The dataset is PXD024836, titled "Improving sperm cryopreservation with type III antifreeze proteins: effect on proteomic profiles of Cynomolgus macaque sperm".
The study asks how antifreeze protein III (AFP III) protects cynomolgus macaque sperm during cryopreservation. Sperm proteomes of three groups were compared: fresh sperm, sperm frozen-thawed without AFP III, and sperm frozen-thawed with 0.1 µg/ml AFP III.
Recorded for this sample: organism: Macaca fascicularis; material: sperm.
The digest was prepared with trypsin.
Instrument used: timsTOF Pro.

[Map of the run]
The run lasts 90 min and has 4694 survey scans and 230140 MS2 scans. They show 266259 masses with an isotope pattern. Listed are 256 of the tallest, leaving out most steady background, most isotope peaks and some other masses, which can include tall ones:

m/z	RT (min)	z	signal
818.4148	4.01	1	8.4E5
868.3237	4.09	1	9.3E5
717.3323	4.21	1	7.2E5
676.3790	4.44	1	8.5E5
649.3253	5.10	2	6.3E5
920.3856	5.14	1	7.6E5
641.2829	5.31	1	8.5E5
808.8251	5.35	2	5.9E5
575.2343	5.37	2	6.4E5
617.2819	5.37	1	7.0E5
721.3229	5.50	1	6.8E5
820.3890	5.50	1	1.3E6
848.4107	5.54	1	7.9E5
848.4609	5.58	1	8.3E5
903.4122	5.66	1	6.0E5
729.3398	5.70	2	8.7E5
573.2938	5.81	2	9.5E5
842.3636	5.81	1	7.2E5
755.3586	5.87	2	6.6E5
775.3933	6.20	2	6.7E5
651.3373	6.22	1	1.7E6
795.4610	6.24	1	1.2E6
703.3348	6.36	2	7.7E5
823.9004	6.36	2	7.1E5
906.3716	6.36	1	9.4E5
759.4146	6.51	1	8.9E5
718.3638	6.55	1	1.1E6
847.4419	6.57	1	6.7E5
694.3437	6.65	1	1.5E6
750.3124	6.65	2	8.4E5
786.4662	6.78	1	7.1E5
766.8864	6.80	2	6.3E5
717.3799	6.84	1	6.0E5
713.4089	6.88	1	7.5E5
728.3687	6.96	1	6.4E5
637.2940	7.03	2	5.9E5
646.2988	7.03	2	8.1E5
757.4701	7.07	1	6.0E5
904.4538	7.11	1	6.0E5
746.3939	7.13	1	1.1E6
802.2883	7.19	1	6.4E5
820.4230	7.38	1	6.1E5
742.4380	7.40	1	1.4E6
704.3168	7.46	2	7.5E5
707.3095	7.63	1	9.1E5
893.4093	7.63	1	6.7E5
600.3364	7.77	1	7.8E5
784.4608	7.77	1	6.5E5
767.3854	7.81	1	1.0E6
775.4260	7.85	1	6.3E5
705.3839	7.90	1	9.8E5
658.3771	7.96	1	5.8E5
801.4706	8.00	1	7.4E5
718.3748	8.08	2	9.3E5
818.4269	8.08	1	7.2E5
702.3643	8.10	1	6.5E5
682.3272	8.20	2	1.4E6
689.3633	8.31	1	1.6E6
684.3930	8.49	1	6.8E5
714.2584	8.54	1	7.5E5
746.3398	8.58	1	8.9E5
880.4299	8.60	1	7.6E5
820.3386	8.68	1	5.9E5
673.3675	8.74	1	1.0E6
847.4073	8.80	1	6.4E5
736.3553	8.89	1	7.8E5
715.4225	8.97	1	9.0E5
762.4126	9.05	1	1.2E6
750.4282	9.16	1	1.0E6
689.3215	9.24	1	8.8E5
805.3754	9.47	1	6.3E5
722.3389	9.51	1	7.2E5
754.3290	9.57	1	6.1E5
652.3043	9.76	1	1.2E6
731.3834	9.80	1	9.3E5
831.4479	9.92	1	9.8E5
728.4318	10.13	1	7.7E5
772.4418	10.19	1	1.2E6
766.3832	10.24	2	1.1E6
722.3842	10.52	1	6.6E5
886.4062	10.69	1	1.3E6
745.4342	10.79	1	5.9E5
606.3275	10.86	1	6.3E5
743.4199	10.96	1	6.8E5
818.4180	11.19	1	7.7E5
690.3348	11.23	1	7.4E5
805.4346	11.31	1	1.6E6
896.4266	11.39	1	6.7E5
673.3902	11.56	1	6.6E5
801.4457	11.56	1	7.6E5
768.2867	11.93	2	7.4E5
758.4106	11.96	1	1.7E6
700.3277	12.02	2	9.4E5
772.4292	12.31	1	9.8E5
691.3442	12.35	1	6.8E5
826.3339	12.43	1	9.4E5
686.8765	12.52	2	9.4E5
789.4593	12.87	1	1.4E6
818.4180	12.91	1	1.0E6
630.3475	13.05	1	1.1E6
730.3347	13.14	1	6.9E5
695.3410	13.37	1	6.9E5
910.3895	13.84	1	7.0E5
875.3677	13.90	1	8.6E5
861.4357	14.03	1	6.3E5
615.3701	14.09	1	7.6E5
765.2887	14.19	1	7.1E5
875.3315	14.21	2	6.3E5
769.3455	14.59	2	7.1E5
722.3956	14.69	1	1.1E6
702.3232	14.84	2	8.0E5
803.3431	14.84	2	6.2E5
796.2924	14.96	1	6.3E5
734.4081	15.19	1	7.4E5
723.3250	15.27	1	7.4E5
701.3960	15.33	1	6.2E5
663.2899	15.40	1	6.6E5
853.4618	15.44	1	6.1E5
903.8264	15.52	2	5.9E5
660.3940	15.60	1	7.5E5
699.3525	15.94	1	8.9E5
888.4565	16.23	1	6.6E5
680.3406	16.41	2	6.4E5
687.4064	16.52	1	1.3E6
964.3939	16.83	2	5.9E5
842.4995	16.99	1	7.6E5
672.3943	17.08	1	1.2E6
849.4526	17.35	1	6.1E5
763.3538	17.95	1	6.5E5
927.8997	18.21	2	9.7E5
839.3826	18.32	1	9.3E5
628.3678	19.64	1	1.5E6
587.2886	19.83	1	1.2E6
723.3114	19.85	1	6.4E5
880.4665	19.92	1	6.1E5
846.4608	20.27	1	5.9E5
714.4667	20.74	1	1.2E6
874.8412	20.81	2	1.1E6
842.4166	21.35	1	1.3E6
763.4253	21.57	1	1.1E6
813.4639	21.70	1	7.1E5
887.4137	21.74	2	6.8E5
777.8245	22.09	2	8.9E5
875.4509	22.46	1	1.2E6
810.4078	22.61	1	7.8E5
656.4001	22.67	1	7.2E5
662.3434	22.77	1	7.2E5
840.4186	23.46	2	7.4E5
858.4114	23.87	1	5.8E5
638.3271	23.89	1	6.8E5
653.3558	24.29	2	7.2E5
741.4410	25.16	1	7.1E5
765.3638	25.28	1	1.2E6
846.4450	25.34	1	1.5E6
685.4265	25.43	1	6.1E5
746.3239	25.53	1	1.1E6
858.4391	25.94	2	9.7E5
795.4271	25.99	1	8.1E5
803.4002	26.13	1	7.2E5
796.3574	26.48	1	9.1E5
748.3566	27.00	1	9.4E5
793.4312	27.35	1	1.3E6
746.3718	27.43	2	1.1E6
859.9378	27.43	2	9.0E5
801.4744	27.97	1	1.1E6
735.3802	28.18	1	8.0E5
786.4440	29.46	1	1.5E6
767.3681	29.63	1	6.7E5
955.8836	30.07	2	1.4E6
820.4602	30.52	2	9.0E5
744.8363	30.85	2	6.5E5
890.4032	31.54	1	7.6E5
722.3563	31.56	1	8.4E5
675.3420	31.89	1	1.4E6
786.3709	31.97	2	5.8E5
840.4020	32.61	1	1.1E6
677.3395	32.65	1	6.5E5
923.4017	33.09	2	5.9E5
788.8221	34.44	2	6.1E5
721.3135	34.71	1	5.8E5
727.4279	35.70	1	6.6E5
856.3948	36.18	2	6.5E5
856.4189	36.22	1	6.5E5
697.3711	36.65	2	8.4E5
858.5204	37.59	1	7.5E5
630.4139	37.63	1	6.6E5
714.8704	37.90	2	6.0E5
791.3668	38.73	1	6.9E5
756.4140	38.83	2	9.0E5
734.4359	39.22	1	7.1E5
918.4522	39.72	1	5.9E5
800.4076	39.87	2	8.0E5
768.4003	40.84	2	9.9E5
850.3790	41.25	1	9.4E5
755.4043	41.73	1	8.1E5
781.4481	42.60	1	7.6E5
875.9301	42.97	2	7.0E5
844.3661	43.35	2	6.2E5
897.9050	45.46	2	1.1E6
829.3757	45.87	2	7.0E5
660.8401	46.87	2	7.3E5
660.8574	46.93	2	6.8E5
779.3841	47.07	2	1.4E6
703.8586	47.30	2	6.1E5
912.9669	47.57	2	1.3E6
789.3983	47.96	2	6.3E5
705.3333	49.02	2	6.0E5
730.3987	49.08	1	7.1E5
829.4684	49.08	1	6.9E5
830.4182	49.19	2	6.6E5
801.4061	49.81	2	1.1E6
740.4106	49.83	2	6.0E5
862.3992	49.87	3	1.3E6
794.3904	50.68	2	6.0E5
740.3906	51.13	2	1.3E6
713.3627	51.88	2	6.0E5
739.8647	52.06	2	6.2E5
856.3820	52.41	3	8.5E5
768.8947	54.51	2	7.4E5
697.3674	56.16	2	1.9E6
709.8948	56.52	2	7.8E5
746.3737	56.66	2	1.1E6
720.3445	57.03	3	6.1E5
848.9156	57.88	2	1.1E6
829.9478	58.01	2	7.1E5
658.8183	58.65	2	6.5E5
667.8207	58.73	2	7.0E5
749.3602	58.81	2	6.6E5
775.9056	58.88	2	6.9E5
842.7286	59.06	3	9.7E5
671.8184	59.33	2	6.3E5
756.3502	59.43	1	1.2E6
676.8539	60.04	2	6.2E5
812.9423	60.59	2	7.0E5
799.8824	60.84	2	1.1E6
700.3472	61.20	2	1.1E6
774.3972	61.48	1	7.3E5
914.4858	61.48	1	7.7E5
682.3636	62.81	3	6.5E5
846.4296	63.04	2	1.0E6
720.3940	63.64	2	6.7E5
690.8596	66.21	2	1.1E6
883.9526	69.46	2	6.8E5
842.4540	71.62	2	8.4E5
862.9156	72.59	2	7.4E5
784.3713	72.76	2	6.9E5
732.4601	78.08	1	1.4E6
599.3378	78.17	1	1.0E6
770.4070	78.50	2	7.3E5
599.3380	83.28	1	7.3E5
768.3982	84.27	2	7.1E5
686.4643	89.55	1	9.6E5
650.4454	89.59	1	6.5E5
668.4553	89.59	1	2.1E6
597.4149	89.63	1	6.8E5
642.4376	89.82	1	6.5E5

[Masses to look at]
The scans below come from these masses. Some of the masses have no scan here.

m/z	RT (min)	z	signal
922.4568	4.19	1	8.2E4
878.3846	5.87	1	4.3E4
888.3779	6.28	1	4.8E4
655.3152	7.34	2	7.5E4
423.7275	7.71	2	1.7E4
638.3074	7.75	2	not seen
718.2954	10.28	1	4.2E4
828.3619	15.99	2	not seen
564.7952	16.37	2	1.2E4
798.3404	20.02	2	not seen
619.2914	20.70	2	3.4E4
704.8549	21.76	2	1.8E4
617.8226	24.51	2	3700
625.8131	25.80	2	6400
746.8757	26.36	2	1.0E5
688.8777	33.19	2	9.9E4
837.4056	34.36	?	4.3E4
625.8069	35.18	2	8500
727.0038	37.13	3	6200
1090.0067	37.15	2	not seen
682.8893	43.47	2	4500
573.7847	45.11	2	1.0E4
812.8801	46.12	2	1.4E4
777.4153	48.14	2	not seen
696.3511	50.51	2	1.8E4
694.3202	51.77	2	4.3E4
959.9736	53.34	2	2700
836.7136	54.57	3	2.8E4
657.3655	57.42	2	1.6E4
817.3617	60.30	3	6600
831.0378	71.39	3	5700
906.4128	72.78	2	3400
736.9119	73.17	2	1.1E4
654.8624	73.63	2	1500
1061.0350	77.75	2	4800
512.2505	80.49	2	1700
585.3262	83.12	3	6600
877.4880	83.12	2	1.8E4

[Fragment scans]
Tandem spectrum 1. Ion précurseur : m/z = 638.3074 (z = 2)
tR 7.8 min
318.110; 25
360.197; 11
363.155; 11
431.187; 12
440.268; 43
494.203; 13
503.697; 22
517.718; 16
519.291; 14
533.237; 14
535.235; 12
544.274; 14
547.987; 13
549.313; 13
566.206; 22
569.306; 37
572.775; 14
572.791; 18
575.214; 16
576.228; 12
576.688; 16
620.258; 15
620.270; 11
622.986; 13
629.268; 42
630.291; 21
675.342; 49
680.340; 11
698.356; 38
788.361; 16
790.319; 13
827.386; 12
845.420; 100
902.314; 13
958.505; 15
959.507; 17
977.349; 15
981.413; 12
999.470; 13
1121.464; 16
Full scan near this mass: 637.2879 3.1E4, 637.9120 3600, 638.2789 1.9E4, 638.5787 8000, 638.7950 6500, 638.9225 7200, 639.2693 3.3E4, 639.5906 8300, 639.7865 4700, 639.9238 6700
Sequences that fit:
  MGEIFEEHRK (99%)
Peak assignments:
* 318.110 = b3
* 431.187 = b4
* 440.268 = y3
* 544.274 = y8 2+
* 569.306 = y4
* 572.791 = y9 2+
* 680.340 = y5-H2O
* 698.356 = y5
* 845.420 = y6
* 958.505 = y7
* 959.507 = y7 isotope

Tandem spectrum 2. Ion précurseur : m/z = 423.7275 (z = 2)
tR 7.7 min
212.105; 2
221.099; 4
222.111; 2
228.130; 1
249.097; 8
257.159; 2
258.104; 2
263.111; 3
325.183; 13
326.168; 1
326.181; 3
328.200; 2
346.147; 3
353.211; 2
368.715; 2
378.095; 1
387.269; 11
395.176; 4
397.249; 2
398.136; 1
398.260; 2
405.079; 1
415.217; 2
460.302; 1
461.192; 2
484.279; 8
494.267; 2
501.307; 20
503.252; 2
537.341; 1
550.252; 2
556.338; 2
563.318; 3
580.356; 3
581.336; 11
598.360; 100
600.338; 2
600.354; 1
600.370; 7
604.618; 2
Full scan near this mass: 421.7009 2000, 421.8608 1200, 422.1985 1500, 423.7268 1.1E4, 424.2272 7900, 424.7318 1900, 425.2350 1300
Sequences that fit:
  (pyro)-QHPNLVR (95%)
Peak assignments:
* 221.099 = a2
* 228.130 = internal NL
* 249.097 = b2
* 257.159 = y2-NH3
* 325.183 = internal PNL
* 346.147 = b3
* 387.269 = y3
* 415.217 = precursor-NH3 2+
* 484.279 = y4-NH3
* 501.307 = y4
* 581.336 = y5-NH3
* 598.360 = y5

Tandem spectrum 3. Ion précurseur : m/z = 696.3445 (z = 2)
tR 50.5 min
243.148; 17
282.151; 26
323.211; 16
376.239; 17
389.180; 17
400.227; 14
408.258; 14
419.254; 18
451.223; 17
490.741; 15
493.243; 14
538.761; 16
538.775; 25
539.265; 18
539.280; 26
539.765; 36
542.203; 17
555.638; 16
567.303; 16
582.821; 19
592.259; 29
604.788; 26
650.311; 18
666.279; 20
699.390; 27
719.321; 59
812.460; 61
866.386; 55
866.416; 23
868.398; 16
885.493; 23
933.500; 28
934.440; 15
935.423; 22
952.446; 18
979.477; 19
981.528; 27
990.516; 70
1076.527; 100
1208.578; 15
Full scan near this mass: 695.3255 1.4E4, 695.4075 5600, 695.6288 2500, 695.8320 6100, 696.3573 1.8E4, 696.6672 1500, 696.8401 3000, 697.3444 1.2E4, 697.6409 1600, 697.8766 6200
Sequences that fit:
  ALMPLFQAETDR (85%)
Peak assignments:
* 538.775 = y9 2+
* 539.280 = y9 2+ isotope
* 719.321 = y6
* 866.386 = y7
* 979.477 = y8
* 1076.527 = y9

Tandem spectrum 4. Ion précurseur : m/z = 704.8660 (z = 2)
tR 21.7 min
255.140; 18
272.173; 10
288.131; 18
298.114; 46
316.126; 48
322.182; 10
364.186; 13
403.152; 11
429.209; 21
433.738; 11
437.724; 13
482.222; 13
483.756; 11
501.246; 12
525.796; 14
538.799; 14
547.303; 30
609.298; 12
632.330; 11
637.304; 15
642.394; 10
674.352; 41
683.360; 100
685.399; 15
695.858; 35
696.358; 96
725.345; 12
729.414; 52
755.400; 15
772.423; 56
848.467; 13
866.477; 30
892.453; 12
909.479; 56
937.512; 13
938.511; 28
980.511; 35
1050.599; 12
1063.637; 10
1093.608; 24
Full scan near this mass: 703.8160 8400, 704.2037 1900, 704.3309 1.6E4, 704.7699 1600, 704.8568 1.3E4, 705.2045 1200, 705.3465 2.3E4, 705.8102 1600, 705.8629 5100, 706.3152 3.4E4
Sequences that fit:
  EWIAHSEK(carb)LPR (85%)
Peak assignments:
* 255.140 = y2-NH3
* 272.173 = y2
* 288.131 = a2
* 298.114 = b2-H2O
* 316.126 = b2
* 322.182 = internal IAH
* 429.209 = b3
* 538.799 = y9-NH3 2+
* 547.303 = y9 2+
* 609.298 = b10-NH3 2+
* 637.304 = b5
* 685.399 = y5
* 695.858 = precursor-H2O 2+
* 696.358 = precursor-NH3 2+
* 755.400 = y6-NH3
* 772.423 = y6
* 892.453 = y7-NH3
* 909.479 = y7
* 980.511 = y8
* 1093.608 = y9

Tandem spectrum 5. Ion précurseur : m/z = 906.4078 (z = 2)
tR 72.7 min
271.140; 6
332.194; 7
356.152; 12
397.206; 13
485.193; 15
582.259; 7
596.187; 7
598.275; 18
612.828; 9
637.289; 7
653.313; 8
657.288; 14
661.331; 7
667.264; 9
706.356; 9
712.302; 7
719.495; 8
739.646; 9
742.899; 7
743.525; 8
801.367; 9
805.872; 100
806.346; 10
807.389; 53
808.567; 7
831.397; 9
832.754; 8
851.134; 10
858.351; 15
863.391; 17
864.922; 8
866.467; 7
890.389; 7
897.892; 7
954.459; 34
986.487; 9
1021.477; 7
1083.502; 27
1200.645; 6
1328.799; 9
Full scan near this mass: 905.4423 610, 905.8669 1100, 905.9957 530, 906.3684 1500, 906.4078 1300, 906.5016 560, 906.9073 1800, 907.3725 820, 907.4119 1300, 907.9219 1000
Sequences that fit:
  SNPGELMEFFDEQIR (99%)
Peak assignments:
* 271.140 = a3
* 356.152 = b4
* 397.206 = internal PGEL
* 485.193 = b5
* 598.275 = b6
* 805.872 = y13 2+
* 807.389 = y6
* 858.351 = b8
* 897.892 = precursor-NH3 2+
* 954.459 = y7
* 1083.502 = y8

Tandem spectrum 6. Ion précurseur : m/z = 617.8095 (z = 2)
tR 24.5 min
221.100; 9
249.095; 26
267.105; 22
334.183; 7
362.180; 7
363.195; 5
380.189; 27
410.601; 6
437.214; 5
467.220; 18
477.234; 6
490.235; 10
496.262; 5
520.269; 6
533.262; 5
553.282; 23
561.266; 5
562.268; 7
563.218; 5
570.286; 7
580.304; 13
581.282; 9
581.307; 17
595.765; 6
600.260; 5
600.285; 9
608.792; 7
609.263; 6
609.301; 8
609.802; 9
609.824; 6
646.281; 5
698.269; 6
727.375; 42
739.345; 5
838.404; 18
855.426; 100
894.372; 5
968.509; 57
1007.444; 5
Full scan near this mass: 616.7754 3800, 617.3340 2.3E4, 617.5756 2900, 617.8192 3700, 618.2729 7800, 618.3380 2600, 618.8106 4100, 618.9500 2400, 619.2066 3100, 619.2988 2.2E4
Sequences that fit:
  EHIQFLYER (99%)
Peak assignments:
* 249.095 = b2-H2O
* 267.105 = b2
* 362.180 = b3-H2O
* 380.189 = b3
* 467.220 = y3
* 490.235 = b4-H2O
* 553.282 = y8 2+
* 580.304 = y4
* 609.301 = precursor-NH3 2+
* 609.802 = precursor-NH3 2+ isotope
* 727.375 = y5
* 838.404 = y6-NH3
* 855.426 = y6
* 968.509 = y7

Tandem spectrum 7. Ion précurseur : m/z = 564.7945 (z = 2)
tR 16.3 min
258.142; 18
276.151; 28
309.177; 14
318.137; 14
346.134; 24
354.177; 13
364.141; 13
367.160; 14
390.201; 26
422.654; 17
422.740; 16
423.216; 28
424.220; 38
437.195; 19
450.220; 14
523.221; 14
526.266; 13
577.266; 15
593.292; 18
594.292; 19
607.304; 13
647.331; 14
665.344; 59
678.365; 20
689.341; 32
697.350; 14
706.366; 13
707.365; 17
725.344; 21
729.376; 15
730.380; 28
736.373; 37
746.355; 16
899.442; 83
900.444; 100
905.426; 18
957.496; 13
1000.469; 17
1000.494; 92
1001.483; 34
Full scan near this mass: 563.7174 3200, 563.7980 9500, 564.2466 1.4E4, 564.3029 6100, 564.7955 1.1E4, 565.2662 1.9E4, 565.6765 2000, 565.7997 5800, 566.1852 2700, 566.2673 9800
Sequences that fit:
  KTYAEIFEK (99%)
Peak assignments:
* 258.142 = y2-H2O
* 276.151 = y2
* 423.216 = y3
* 450.220 = y7 2+
* 593.292 = b5
* 647.331 = y5-H2O
* 665.344 = y5
* 689.341 = b6-NH3
* 706.366 = b6
* 736.373 = y6
* 899.442 = y7
* 1000.494 = y8

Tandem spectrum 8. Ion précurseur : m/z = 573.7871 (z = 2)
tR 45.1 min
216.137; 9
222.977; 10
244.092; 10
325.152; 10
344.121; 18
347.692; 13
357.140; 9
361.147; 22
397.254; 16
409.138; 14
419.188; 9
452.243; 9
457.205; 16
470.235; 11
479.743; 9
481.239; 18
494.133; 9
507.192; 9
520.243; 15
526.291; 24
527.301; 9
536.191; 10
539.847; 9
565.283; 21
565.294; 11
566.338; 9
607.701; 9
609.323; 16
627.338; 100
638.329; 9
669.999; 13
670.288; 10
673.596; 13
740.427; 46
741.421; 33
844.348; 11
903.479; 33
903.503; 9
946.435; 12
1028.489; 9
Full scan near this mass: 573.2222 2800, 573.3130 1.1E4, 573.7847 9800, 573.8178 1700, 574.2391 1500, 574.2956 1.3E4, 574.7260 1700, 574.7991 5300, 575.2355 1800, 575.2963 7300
Sequences that fit:
  ENYLTELHK (99%)
Peak assignments:
* 244.092 = b2
* 397.254 = y3
* 452.243 = y7 2+
* 481.239 = internal TELH
* 520.243 = b4
* 526.291 = y4
* 565.283 = precursor-NH3 2+
* 609.323 = y5-H2O
* 627.338 = y5
* 740.427 = y6
* 903.503 = y7

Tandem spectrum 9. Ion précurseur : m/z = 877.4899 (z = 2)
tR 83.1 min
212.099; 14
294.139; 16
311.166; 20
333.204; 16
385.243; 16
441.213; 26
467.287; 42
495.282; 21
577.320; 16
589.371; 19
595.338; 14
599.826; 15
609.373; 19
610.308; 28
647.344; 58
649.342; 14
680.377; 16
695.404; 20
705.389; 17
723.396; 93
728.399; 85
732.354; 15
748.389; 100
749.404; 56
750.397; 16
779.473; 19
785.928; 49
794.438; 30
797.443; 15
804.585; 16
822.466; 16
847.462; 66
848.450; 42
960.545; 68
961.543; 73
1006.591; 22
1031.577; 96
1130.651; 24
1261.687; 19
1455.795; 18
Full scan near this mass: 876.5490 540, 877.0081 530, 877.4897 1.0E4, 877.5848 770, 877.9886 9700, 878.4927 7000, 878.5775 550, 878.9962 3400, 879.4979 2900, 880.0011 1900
Sequences that fit:
  ALNPVEVALVTWQSVK (90%)
Peak assignments:
* 385.243 = internal ALVT
* 495.282 = b5
* 647.344 = y5
* 695.404 = a7
* 705.389 = b7-H2O
* 723.396 = b7
* 728.399 = y13 2+
* 748.389 = y6
* 794.438 = b8
* 847.462 = y7
* 960.545 = y8
* 961.543 = y8 isotope
* 1006.591 = b10
* 1031.577 = y9
* 1130.651 = y10
* 1455.795 = y13

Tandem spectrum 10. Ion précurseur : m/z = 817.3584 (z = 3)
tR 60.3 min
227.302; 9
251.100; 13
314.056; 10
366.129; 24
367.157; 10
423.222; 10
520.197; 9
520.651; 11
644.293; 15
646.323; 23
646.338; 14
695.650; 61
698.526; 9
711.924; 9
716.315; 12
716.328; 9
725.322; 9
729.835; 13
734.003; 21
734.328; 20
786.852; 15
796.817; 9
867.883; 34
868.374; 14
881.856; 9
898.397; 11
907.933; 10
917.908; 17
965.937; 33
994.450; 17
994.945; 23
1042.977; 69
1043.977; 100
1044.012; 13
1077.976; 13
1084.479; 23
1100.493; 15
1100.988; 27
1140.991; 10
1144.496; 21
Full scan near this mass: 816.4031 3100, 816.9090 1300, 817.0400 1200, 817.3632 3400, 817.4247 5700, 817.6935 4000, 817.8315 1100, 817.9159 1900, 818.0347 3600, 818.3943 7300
Sequences that fit:
  YSDPGPVYDC(cam)LVWHDGEVWR (90%)
Peak assignments:
* 251.100 = b2
* 366.129 = b3
* 367.157 = internal DPGP
* 520.197 = b5
* 646.338 = y5
* 695.650 = y17 3+
* 716.328 = b7
* 867.883 = y13 2+
* 898.397 = y7
* 965.937 = y15 2+
* 994.450 = y16 2+
* 994.945 = y16 2+ isotope
* 1042.977 = y17 2+
* 1084.479 = y8
* 1100.493 = y18 2+
* 1100.988 = y18 2+ isotope

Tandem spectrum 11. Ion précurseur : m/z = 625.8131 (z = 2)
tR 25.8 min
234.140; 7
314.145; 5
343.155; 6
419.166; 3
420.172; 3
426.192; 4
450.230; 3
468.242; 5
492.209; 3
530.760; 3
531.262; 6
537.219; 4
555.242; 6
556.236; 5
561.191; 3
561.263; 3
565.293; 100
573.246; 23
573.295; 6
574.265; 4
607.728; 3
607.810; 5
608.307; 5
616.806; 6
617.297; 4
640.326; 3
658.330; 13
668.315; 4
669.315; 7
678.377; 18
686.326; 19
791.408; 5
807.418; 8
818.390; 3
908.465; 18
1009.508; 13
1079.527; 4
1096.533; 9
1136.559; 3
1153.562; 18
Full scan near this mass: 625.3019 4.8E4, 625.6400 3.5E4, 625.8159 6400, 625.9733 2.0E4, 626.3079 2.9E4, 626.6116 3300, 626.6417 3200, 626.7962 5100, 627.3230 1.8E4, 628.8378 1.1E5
Sequences that fit:
  PGSTTEIPFSSK (99%)
Peak assignments:
* 234.140 = y2
* 343.155 = b4
* 426.192 = b5-H2O
* 450.230 = y4-H2O
* 468.242 = y4
* 555.242 = b6-H2O
* 565.293 = y5
* 573.246 = b6
* 616.806 = precursor-H2O 2+
* 617.297 = precursor-NH3 2+
* 658.330 = a7
* 668.315 = b7-H2O
* 678.377 = y6
* 686.326 = b7
* 807.418 = y7
* 908.465 = y8
* 1009.508 = y9
* 1079.527 = y10-NH3
* 1096.533 = y10
* 1153.562 = y11

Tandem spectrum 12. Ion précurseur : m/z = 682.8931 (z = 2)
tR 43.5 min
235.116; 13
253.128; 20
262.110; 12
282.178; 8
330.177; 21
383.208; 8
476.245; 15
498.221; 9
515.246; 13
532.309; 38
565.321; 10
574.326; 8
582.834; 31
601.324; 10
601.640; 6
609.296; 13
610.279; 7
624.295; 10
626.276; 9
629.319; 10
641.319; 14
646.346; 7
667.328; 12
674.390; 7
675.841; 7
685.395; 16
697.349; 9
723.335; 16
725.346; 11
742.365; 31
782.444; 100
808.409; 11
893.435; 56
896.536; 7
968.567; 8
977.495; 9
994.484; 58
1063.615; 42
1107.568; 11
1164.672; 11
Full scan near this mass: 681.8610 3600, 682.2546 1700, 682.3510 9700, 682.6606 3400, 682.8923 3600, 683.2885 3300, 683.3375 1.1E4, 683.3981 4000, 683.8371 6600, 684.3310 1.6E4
Sequences that fit:
  TVTPALPSNVLPR (90%)
Peak assignments:
* 282.178 = internal PAL
* 383.208 = y7-NH3 2+
* 532.309 = y10 2+
* 565.321 = b6-H2O
* 574.326 = y11-NH3 2+
* 582.834 = y11 2+
* 685.395 = y6
* 782.444 = y7
* 1063.615 = y10
* 1164.672 = y11

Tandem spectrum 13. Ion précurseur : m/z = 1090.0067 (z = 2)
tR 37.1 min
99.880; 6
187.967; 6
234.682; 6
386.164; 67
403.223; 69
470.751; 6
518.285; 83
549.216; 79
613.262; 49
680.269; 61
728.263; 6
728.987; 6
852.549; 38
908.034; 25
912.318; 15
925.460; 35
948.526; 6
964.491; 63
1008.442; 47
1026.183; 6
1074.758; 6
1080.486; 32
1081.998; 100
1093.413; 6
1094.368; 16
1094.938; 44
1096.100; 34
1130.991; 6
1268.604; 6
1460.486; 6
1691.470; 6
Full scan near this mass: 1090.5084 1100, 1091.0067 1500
Sequences that fit:
  QQEIMYSQDFHIQQVER (60%)
Peak assignments:
* 386.164 = b3
* 403.223 = y3
* 613.262 = b5-NH3
* 1008.442 = b8

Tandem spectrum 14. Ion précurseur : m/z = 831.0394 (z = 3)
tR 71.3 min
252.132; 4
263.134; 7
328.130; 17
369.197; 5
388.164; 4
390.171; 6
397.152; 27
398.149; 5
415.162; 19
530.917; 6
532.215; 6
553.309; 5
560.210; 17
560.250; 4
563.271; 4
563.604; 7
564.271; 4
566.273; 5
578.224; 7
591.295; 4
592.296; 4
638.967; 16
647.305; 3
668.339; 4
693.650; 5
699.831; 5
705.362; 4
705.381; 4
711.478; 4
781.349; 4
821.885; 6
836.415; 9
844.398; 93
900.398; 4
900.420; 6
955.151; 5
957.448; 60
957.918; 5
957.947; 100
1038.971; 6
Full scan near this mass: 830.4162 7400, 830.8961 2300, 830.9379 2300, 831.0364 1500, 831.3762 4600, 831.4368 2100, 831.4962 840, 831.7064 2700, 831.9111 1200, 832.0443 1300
Sequences that fit:
  C(pyrocam)LASYPEPPGYTFEEVDALGHR (40%)
Peak assignments:
* 252.132 = internal PPG
* 328.130 = b3
* 369.197 = y3
* 397.152 = b4-H2O
* 415.162 = b4
* 553.309 = y5
* 560.210 = b5-H2O
* 578.224 = b5
* 668.339 = y6
* 844.398 = y15 2+
* 900.398 = y16-NH3 2+
* 957.448 = y17 2+
* 957.947 = y17 2+ isotope
* 1038.971 = y18 2+

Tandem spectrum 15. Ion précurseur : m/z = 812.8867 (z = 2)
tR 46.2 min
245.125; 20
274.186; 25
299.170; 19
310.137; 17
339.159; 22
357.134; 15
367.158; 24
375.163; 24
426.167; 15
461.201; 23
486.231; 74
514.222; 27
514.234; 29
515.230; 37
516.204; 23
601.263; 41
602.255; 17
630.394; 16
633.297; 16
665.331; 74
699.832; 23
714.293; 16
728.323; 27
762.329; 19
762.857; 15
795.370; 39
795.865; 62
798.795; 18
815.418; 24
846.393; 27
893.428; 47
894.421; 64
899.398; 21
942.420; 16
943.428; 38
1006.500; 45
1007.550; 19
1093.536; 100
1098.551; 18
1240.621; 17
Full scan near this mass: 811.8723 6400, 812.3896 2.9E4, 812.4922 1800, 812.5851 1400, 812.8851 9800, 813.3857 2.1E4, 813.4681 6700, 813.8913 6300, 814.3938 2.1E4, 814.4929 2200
Sequences that fit:
  EPTGFSLNNPMYVR (99%)
Peak assignments:
* 274.186 = y2
* 310.137 = b3-H2O
* 367.158 = b4-H2O
* 514.234 = b5-H2O
* 601.263 = b6-H2O
* 665.331 = y5
* 699.832 = y12 2+
* 846.393 = b8
* 893.428 = y7
* 942.420 = b9-H2O
* 943.428 = b9-NH3
* 1006.500 = y8
* 1093.536 = y9
* 1240.621 = y10

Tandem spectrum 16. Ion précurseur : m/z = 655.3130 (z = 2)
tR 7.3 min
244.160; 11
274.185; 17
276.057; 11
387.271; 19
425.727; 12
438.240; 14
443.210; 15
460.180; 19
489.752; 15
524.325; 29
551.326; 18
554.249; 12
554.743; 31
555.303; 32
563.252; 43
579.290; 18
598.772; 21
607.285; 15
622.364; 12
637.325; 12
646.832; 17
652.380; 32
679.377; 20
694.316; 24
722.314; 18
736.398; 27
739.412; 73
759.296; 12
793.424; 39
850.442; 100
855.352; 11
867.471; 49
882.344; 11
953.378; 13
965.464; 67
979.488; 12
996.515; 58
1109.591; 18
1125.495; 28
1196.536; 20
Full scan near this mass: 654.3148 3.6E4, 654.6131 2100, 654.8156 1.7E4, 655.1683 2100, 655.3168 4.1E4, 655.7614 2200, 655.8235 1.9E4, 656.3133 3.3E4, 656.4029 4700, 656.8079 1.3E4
Sequences that fit:
  IAC(cam)DGGGGALGHPK (99%)
Peak assignments:
* 244.160 = y2
* 425.727 = y10 2+
* 438.240 = y4
* 460.180 = b4
* 551.326 = y5
* 554.249 = y12-H2O 2+
* 554.743 = y12-NH3 2+
* 563.252 = y12 2+
* 598.772 = y13 2+
* 622.364 = y6
* 679.377 = y7
* 736.398 = y8
* 759.296 = b9
* 793.424 = y9
* 850.442 = y10
* 965.464 = y11
* 1125.495 = y12
* 1196.536 = y13

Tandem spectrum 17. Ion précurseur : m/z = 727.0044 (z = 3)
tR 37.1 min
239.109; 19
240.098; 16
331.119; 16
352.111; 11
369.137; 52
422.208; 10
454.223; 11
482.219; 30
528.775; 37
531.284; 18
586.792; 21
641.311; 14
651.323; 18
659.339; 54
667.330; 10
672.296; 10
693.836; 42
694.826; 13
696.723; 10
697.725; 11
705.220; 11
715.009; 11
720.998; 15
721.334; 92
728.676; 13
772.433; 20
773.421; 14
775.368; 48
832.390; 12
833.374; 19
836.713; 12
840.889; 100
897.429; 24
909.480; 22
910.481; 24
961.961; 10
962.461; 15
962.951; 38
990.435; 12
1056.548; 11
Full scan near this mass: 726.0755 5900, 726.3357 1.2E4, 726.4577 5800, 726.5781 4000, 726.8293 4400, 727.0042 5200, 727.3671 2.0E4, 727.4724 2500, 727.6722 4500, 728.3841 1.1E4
Sequences that fit:
  QQEIMYSQDFHIQQVER (99%)
Peak assignments:
* 239.109 = b2-H2O
* 240.098 = b2-NH3
* 331.119 = internal SQD
* 369.137 = b3-NH3
* 482.219 = b4-NH3
* 528.775 = y8 2+
* 531.284 = y4
* 641.311 = y10-H2O 2+
* 659.339 = y5
* 693.836 = y11 2+
* 720.998 = precursor-H2O 3+
* 721.334 = precursor-NH3 3+
* 772.433 = y6
* 775.368 = y12 2+
* 840.889 = y13 2+
* 897.429 = y14 2+
* 909.480 = y7
* 910.481 = y7 isotope
* 961.961 = y15 2+
* 962.461 = y15 2+ isotope
* 990.435 = b8-H2O
* 1056.548 = y8

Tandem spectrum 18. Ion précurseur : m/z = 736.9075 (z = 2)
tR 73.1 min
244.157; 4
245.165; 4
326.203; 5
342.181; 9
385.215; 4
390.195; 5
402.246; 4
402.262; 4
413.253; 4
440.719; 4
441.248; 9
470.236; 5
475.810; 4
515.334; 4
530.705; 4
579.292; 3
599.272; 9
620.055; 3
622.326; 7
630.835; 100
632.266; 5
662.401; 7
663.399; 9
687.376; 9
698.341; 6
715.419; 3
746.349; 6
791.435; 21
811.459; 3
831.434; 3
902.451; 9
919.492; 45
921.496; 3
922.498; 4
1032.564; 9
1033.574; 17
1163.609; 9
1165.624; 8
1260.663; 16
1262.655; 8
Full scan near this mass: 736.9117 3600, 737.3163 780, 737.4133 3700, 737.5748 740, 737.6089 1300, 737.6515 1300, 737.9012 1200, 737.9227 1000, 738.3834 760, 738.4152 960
Sequences that fit:
  VIPMLQEFIINR (99%)
Peak assignments:
* 342.181 = internal IPM
* 385.215 = y3-NH3
* 390.195 = internal EFI
* 402.246 = y3
* 413.253 = a4
* 441.248 = b4
* 470.236 = internal PMLQ
* 515.334 = y4
* 622.326 = y10-NH3 2+
* 630.835 = y10 2+
* 662.401 = y5
* 687.376 = y11 2+
* 746.349 = internal PMLQEF
* 791.435 = y6
* 902.451 = y7-NH3
* 919.492 = y7
* 1032.564 = y8
* 1163.609 = y9
* 1260.663 = y10

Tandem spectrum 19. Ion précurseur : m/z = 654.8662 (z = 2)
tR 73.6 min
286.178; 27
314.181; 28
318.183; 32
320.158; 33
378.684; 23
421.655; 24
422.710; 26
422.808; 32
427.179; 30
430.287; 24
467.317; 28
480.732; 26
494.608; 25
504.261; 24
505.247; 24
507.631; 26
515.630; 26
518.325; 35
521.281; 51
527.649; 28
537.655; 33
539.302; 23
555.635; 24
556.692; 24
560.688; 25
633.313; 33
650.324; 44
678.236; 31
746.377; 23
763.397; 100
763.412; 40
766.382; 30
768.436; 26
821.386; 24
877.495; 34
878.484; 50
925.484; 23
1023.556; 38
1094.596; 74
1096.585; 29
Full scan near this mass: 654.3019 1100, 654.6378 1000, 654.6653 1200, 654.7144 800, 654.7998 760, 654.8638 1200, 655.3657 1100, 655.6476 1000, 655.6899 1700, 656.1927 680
Sequences that fit:
  TIAFLLEQAFR (99%)
Peak assignments:
* 286.178 = b3
* 504.261 = y4-NH3
* 521.281 = y4
* 650.324 = y5
* 746.377 = y6-NH3
* 763.412 = y6
* 1023.556 = y8
* 1094.596 = y9

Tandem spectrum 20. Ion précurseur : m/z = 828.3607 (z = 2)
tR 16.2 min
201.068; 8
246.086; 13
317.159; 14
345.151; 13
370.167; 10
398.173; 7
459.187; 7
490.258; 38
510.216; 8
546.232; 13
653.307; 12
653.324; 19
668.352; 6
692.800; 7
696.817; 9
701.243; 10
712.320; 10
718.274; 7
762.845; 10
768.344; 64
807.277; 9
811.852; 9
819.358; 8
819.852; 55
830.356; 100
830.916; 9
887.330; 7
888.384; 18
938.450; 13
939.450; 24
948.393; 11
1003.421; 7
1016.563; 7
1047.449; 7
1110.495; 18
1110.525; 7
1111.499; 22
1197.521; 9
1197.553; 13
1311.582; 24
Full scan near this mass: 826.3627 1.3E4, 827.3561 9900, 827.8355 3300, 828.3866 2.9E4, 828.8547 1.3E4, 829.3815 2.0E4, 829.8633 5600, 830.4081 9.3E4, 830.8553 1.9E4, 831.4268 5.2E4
Sequences that fit:
  MNVNSGDGIDYSQQK (99%)
Peak assignments:
* 246.086 = b2
* 317.159 = a3
* 345.151 = b3
* 490.258 = y4
* 546.232 = b5
* 653.324 = y5
* 696.817 = y13-H2O 2+
* 701.243 = b7-NH3
* 718.274 = b7
* 762.845 = y14 2+
* 768.344 = y6
* 819.358 = precursor-H2O 2+
* 819.852 = precursor-NH3 2+
* 888.384 = b9
* 938.450 = y8
* 1003.421 = b10
* 1110.495 = y10
* 1111.499 = y10 isotope
* 1197.553 = y11
* 1311.582 = y12

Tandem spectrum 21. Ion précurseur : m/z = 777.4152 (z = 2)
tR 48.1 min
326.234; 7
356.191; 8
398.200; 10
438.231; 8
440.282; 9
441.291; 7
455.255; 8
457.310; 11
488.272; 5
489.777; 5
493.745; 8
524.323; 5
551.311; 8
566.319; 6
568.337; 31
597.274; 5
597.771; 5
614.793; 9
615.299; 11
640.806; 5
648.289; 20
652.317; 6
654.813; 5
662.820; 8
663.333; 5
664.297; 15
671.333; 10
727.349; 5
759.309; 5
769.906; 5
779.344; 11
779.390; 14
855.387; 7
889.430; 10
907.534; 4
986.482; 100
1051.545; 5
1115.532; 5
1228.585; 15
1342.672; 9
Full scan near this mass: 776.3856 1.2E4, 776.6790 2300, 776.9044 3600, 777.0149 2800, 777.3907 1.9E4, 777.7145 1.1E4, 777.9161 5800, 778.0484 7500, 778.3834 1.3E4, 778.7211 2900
Sequences that fit:
  LVLNQPLQSYHEL (99%)
Peak assignments:
* 326.234 = b3
* 356.191 = internal LNQ
* 398.200 = y3
* 440.282 = b4
* 455.255 = internal VLNQ
* 493.745 = y8 2+
* 551.311 = b5-NH3
* 568.337 = b5
* 614.793 = y10 2+
* 615.299 = y10 2+ isotope
* 648.289 = y5
* 662.820 = y11-NH3 2+
* 671.333 = y11 2+
* 889.430 = y7
* 986.482 = y8
* 1228.585 = y10

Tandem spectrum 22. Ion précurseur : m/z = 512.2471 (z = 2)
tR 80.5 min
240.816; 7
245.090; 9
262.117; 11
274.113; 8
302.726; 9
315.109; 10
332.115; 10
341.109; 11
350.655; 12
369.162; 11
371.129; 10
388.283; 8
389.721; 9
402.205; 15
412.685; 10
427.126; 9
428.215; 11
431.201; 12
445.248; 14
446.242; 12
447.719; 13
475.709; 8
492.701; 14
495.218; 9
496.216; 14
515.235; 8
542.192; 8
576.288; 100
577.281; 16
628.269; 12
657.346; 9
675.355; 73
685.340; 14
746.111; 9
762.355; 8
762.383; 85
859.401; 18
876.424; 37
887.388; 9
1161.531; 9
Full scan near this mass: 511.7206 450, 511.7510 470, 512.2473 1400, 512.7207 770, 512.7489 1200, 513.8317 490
Sequences that fit:
  FNSVMNVGR (99%)
Peak assignments:
* 245.090 = b2-NH3
* 262.117 = b2
* 332.115 = b3-NH3
* 428.215 = y4-NH3
* 445.248 = y4
* 576.288 = y5
* 675.355 = y6
* 762.383 = y7
* 859.401 = y8-NH3
* 876.424 = y8

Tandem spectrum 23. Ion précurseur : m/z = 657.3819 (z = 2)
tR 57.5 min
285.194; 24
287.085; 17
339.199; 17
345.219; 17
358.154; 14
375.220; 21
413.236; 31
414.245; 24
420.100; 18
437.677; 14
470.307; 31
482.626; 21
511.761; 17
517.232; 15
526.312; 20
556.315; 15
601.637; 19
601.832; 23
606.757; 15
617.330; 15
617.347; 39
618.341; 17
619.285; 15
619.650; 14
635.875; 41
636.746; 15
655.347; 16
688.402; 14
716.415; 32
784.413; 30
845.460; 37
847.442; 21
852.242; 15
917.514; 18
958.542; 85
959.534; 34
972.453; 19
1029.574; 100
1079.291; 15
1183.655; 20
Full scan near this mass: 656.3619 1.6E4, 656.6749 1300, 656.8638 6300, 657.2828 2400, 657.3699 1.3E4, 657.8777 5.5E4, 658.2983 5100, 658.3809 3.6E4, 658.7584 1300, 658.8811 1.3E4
Sequences that fit:
  IK(carb)ALEVLEEVK (90%)
Peak assignments:
* 285.194 = b2
* 339.199 = b3-NH3
* 375.220 = y3
* 413.236 = internal ALEV
* 617.347 = y5
* 716.415 = y6
* 845.460 = y7
* 958.542 = y8
* 1029.574 = y9
* 1183.655 = y10-NH3

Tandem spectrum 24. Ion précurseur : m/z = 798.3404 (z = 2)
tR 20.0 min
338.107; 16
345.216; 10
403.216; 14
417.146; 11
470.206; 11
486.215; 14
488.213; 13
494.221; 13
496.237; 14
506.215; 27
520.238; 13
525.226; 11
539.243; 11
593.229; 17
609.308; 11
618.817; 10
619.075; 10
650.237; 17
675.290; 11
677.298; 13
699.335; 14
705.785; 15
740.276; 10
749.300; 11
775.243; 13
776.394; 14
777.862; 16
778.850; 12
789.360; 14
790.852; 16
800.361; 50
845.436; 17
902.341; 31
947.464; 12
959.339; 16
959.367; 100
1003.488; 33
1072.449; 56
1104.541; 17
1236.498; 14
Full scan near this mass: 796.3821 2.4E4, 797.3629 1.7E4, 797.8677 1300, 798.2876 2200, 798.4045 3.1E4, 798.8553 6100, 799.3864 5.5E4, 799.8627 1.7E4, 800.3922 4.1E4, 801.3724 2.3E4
Sequences that fit:
  VSSSYLGYDC(cam)TTDK (60%)
Peak assignments:
* 506.215 = b5-H2O
* 902.341 = y7
* 959.367 = y8
* 1072.449 = y9

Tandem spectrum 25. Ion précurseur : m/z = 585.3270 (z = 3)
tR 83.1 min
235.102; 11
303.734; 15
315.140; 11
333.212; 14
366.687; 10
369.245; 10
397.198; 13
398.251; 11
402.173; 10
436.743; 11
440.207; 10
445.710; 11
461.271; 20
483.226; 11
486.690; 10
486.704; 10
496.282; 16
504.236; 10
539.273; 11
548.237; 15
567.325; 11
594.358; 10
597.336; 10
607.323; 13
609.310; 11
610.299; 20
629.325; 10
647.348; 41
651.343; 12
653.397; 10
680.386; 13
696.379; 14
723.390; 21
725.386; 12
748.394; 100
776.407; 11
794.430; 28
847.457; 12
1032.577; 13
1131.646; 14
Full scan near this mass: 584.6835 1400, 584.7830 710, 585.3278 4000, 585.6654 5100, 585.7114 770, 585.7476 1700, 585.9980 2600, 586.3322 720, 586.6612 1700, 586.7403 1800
The same neutral mass as scan 9, in a different charge state and at about the same time. Recurring here: scan 9's b7, b8, y5, y6 and y7.
Sequences that fit:
  ALNPVEVALVTWQSVK (90%)
Peak assignments:
* 333.212 = y3
* 402.173 = internal WQS
* 461.271 = y4
* 629.325 = y5-H2O
* 647.348 = y5
* 723.390 = b7
* 748.394 = y6
* 794.430 = b8
* 847.457 = y7

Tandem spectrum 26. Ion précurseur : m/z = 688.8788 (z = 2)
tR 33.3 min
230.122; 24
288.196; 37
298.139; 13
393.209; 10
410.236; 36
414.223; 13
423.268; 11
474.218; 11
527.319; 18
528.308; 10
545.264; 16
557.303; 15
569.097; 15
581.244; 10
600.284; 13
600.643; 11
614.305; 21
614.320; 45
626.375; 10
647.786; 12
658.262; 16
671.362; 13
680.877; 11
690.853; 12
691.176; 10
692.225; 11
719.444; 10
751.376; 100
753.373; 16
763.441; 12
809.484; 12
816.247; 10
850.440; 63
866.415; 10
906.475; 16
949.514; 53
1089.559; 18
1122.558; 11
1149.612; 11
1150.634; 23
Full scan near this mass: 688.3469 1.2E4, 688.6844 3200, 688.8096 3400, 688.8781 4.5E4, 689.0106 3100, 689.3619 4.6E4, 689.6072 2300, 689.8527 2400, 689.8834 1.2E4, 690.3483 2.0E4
Sequences that fit:
  NLSLVVHGPGDLR (98%)
Peak assignments:
* 288.196 = y2
* 298.139 = b3-NH3
* 410.236 = b4-H2O
* 527.319 = b5
* 557.303 = y5
* 614.320 = y6
* 626.375 = b6
* 751.376 = y7
* 763.441 = b7
* 850.440 = y8
* 949.514 = y9
* 1089.559 = b11
* 1149.612 = y11

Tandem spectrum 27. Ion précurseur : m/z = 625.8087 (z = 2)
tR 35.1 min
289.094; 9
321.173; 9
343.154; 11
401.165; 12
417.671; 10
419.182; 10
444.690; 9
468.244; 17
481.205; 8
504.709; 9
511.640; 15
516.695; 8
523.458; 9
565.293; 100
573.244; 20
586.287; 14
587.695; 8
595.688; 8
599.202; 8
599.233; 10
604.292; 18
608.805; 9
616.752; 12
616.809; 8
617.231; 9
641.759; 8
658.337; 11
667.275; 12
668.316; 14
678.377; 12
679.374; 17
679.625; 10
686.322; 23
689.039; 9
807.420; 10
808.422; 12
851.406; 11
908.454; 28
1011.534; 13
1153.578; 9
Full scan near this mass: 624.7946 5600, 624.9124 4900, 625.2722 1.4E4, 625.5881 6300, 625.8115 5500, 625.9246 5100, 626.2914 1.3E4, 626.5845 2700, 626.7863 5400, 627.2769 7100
The same precursor as scan 11, but 9 min later. Shared peaks include that scan's b6, b7, y4, y5, y6, y7, y8 and y11.
Sequences that fit:
  PGSTTEIPFSSK (99%)
Peak assignments:
* 321.173 = y3
* 343.154 = b4
* 468.244 = y4
* 565.293 = y5
* 573.244 = b6
* 616.809 = precursor-H2O 2+
* 658.337 = a7
* 668.316 = b7-H2O
* 678.377 = y6
* 686.322 = b7
* 807.420 = y7
* 908.454 = y8
* 1153.578 = y11

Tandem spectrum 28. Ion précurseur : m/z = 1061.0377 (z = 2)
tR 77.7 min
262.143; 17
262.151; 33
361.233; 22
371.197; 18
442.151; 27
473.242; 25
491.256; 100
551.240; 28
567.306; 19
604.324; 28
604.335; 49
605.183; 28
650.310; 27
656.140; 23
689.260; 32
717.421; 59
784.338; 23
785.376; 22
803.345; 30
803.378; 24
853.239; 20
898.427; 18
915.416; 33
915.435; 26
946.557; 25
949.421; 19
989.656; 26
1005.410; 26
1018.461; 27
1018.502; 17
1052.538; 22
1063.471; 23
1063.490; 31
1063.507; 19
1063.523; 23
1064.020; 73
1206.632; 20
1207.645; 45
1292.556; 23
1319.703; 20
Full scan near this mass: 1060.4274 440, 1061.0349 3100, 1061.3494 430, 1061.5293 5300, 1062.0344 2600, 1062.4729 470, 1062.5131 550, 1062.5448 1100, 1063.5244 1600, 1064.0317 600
Sequences that fit:
  DQSETQLLFDNILLTQSR (90%)
Peak assignments:
* 262.151 = y2
* 442.151 = b4-H2O
* 473.242 = y4-H2O
* 491.256 = y4
* 604.335 = y5
* 689.260 = b6
* 717.421 = y6
* 784.338 = b7-H2O
* 898.427 = b8-NH3
* 915.435 = b8
* 1052.538 = precursor-NH3 2+
* 1206.632 = y10
* 1319.703 = y11

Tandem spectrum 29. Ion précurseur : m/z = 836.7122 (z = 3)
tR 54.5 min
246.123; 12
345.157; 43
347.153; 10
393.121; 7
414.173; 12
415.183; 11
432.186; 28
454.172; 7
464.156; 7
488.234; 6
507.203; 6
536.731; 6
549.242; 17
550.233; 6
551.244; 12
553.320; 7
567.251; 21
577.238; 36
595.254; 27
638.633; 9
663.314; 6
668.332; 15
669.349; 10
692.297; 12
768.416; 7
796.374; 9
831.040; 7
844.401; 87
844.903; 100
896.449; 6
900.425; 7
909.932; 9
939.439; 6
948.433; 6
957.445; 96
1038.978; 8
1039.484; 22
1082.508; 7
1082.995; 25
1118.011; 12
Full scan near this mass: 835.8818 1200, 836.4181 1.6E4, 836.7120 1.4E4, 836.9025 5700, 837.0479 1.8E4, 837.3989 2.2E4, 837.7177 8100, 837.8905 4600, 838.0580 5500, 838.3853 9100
Sequences that fit:
  C(cam)LASYPEPPGYTFEEVDALGHR (90%)
Peak assignments:
* 246.123 = a2
* 345.157 = b3
* 414.173 = b4-H2O
* 432.186 = b4
* 507.203 = internal TFEE
* 553.320 = y5
* 567.251 = a5
* 577.238 = b5-H2O
* 595.254 = b5
* 668.332 = y6
* 692.297 = b6
* 831.040 = precursor-NH3 3+
* 844.401 = y15 2+
* 844.903 = y15 2+ isotope
* 896.449 = y8
* 900.425 = y16-NH3 2+
* 948.433 = y17-H2O 2+
* 957.445 = y17 2+
* 1038.978 = y18 2+
* 1082.508 = y19 2+
* 1118.011 = y20 2+

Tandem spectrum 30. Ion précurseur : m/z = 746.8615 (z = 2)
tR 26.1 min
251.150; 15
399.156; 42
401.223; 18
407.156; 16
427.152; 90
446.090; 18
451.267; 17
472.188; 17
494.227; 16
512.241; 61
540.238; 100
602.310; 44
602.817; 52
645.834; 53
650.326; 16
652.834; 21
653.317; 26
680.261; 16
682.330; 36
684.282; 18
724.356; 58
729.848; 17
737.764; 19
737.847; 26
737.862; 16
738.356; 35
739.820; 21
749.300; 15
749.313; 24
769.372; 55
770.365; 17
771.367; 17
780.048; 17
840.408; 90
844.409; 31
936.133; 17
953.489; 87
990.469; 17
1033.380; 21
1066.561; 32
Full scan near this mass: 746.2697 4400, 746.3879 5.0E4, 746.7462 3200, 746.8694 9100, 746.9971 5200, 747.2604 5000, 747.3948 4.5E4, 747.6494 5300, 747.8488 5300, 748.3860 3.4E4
Sequences that fit:
  SDSHLLASFETGTK (99%)
Peak assignments:
* 251.150 = internal HL
* 399.156 = a4
* 427.152 = b4
* 512.241 = a5
* 540.238 = b5
* 602.310 = y11 2+
* 602.817 = y11 2+ isotope
* 645.834 = y12 2+
* 653.317 = b6
* 682.330 = y6
* 724.356 = b7
* 737.862 = precursor-H2O 2+
* 738.356 = precursor-NH3 2+
* 769.372 = y7
* 840.408 = y8
* 953.489 = y9
* 1066.561 = y10

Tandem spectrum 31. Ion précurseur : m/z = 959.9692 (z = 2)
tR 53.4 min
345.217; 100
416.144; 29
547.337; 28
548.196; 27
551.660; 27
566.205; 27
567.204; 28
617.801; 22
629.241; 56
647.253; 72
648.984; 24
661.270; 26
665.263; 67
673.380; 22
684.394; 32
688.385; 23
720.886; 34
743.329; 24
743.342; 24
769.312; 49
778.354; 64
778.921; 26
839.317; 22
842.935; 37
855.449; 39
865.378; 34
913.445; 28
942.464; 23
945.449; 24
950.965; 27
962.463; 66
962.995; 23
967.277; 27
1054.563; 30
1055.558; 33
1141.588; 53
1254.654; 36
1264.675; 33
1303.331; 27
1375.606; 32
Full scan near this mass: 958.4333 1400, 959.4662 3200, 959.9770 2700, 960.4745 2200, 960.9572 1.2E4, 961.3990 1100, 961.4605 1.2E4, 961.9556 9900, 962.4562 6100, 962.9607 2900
Sequences that fit:
  SFEDSVISLSGDHSIIGR (90%)
Peak assignments:
* 345.217 = y3
* 548.196 = b5-H2O
* 566.205 = b5
* 647.253 = b6-H2O
* 665.263 = b6
* 720.886 = y14 2+
* 778.354 = b7
* 842.935 = y16 2+
* 865.378 = b8
* 950.965 = precursor-H2O 2+
* 1054.563 = y10
* 1055.558 = y10 isotope
* 1141.588 = y11
* 1254.654 = y12

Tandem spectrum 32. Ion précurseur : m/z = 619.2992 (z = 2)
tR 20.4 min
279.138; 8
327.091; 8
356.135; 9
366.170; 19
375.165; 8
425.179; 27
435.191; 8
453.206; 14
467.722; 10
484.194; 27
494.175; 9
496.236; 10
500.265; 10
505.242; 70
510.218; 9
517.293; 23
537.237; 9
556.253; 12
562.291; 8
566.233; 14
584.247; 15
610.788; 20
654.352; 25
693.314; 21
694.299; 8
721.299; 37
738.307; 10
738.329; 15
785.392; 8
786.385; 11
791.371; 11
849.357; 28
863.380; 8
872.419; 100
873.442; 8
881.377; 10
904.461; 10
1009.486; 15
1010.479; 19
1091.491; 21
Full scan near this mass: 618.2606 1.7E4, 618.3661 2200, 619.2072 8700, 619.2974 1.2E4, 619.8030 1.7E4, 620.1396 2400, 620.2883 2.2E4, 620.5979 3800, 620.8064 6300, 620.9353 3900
Sequences that fit:
  DIHSMHQLEK (99%)
Peak assignments:
* 356.135 = internal HSM
* 366.170 = b3
* 425.179 = b7 2+
* 435.191 = b4-H2O
* 453.206 = b4
* 484.194 = internal SMHQ
* 496.236 = y8-H2O 2+
* 500.265 = y4-NH3
* 505.242 = y8 2+
* 517.293 = y4
* 537.237 = b9-H2O 2+
* 556.253 = a5
* 566.233 = b5-H2O
* 584.247 = b5
* 610.788 = precursor-NH3 2+
* 654.352 = y5
* 721.299 = b6
* 785.392 = y6
* 849.357 = b7
* 872.419 = y7
* 1009.486 = y8
* 1091.491 = b9

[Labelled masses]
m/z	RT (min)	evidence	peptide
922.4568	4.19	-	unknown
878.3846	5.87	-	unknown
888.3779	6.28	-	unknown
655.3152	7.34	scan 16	IAC(cam)DGGGGALGHPK
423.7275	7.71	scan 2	(pyro)-QHPNLVR
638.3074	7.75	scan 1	MGEIFEEHRK
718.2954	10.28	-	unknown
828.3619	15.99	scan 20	MNVNSGDGIDYSQQK
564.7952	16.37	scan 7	KTYAEIFEK
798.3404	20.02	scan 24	VSSSYLGYDC(cam)TTDK (uncertain)
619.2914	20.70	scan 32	DIHSMHQLEK
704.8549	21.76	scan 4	EWIAHSEK(carb)LPR
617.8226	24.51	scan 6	EHIQFLYER
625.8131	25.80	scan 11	PGSTTEIPFSSK
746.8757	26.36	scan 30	SDSHLLASFETGTK
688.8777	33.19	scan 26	NLSLVVHGPGDLR
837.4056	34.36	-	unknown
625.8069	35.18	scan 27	PGSTTEIPFSSK
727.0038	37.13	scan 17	QQEIMYSQDFHIQQVER
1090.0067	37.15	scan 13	QQEIMYSQDFHIQQVER (uncertain)
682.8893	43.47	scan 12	TVTPALPSNVLPR
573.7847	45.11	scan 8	ENYLTELHK
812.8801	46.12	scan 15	EPTGFSLNNPMYVR
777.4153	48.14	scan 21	LVLNQPLQSYHEL
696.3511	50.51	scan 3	ALMPLFQAETDR
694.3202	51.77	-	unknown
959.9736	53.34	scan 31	SFEDSVISLSGDHSIIGR
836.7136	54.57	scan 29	C(cam)LASYPEPPGYTFEEVDALGHR
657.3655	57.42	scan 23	IK(carb)ALEVLEEVK
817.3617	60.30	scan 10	YSDPGPVYDC(cam)LVWHDGEVWR
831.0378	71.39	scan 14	C(pyrocam)LASYPEPPGYTFEEVDALGHR (only a guess)
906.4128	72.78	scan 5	SNPGELMEFFDEQIR
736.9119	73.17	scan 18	VIPMLQEFIINR
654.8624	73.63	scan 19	TIAFLLEQAFR
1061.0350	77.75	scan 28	DQSETQLLFDNILLTQSR
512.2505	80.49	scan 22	FNSVMNVGR
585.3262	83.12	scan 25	ALNPVEVALVTWQSVK
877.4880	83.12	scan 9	ALNPVEVALVTWQSVK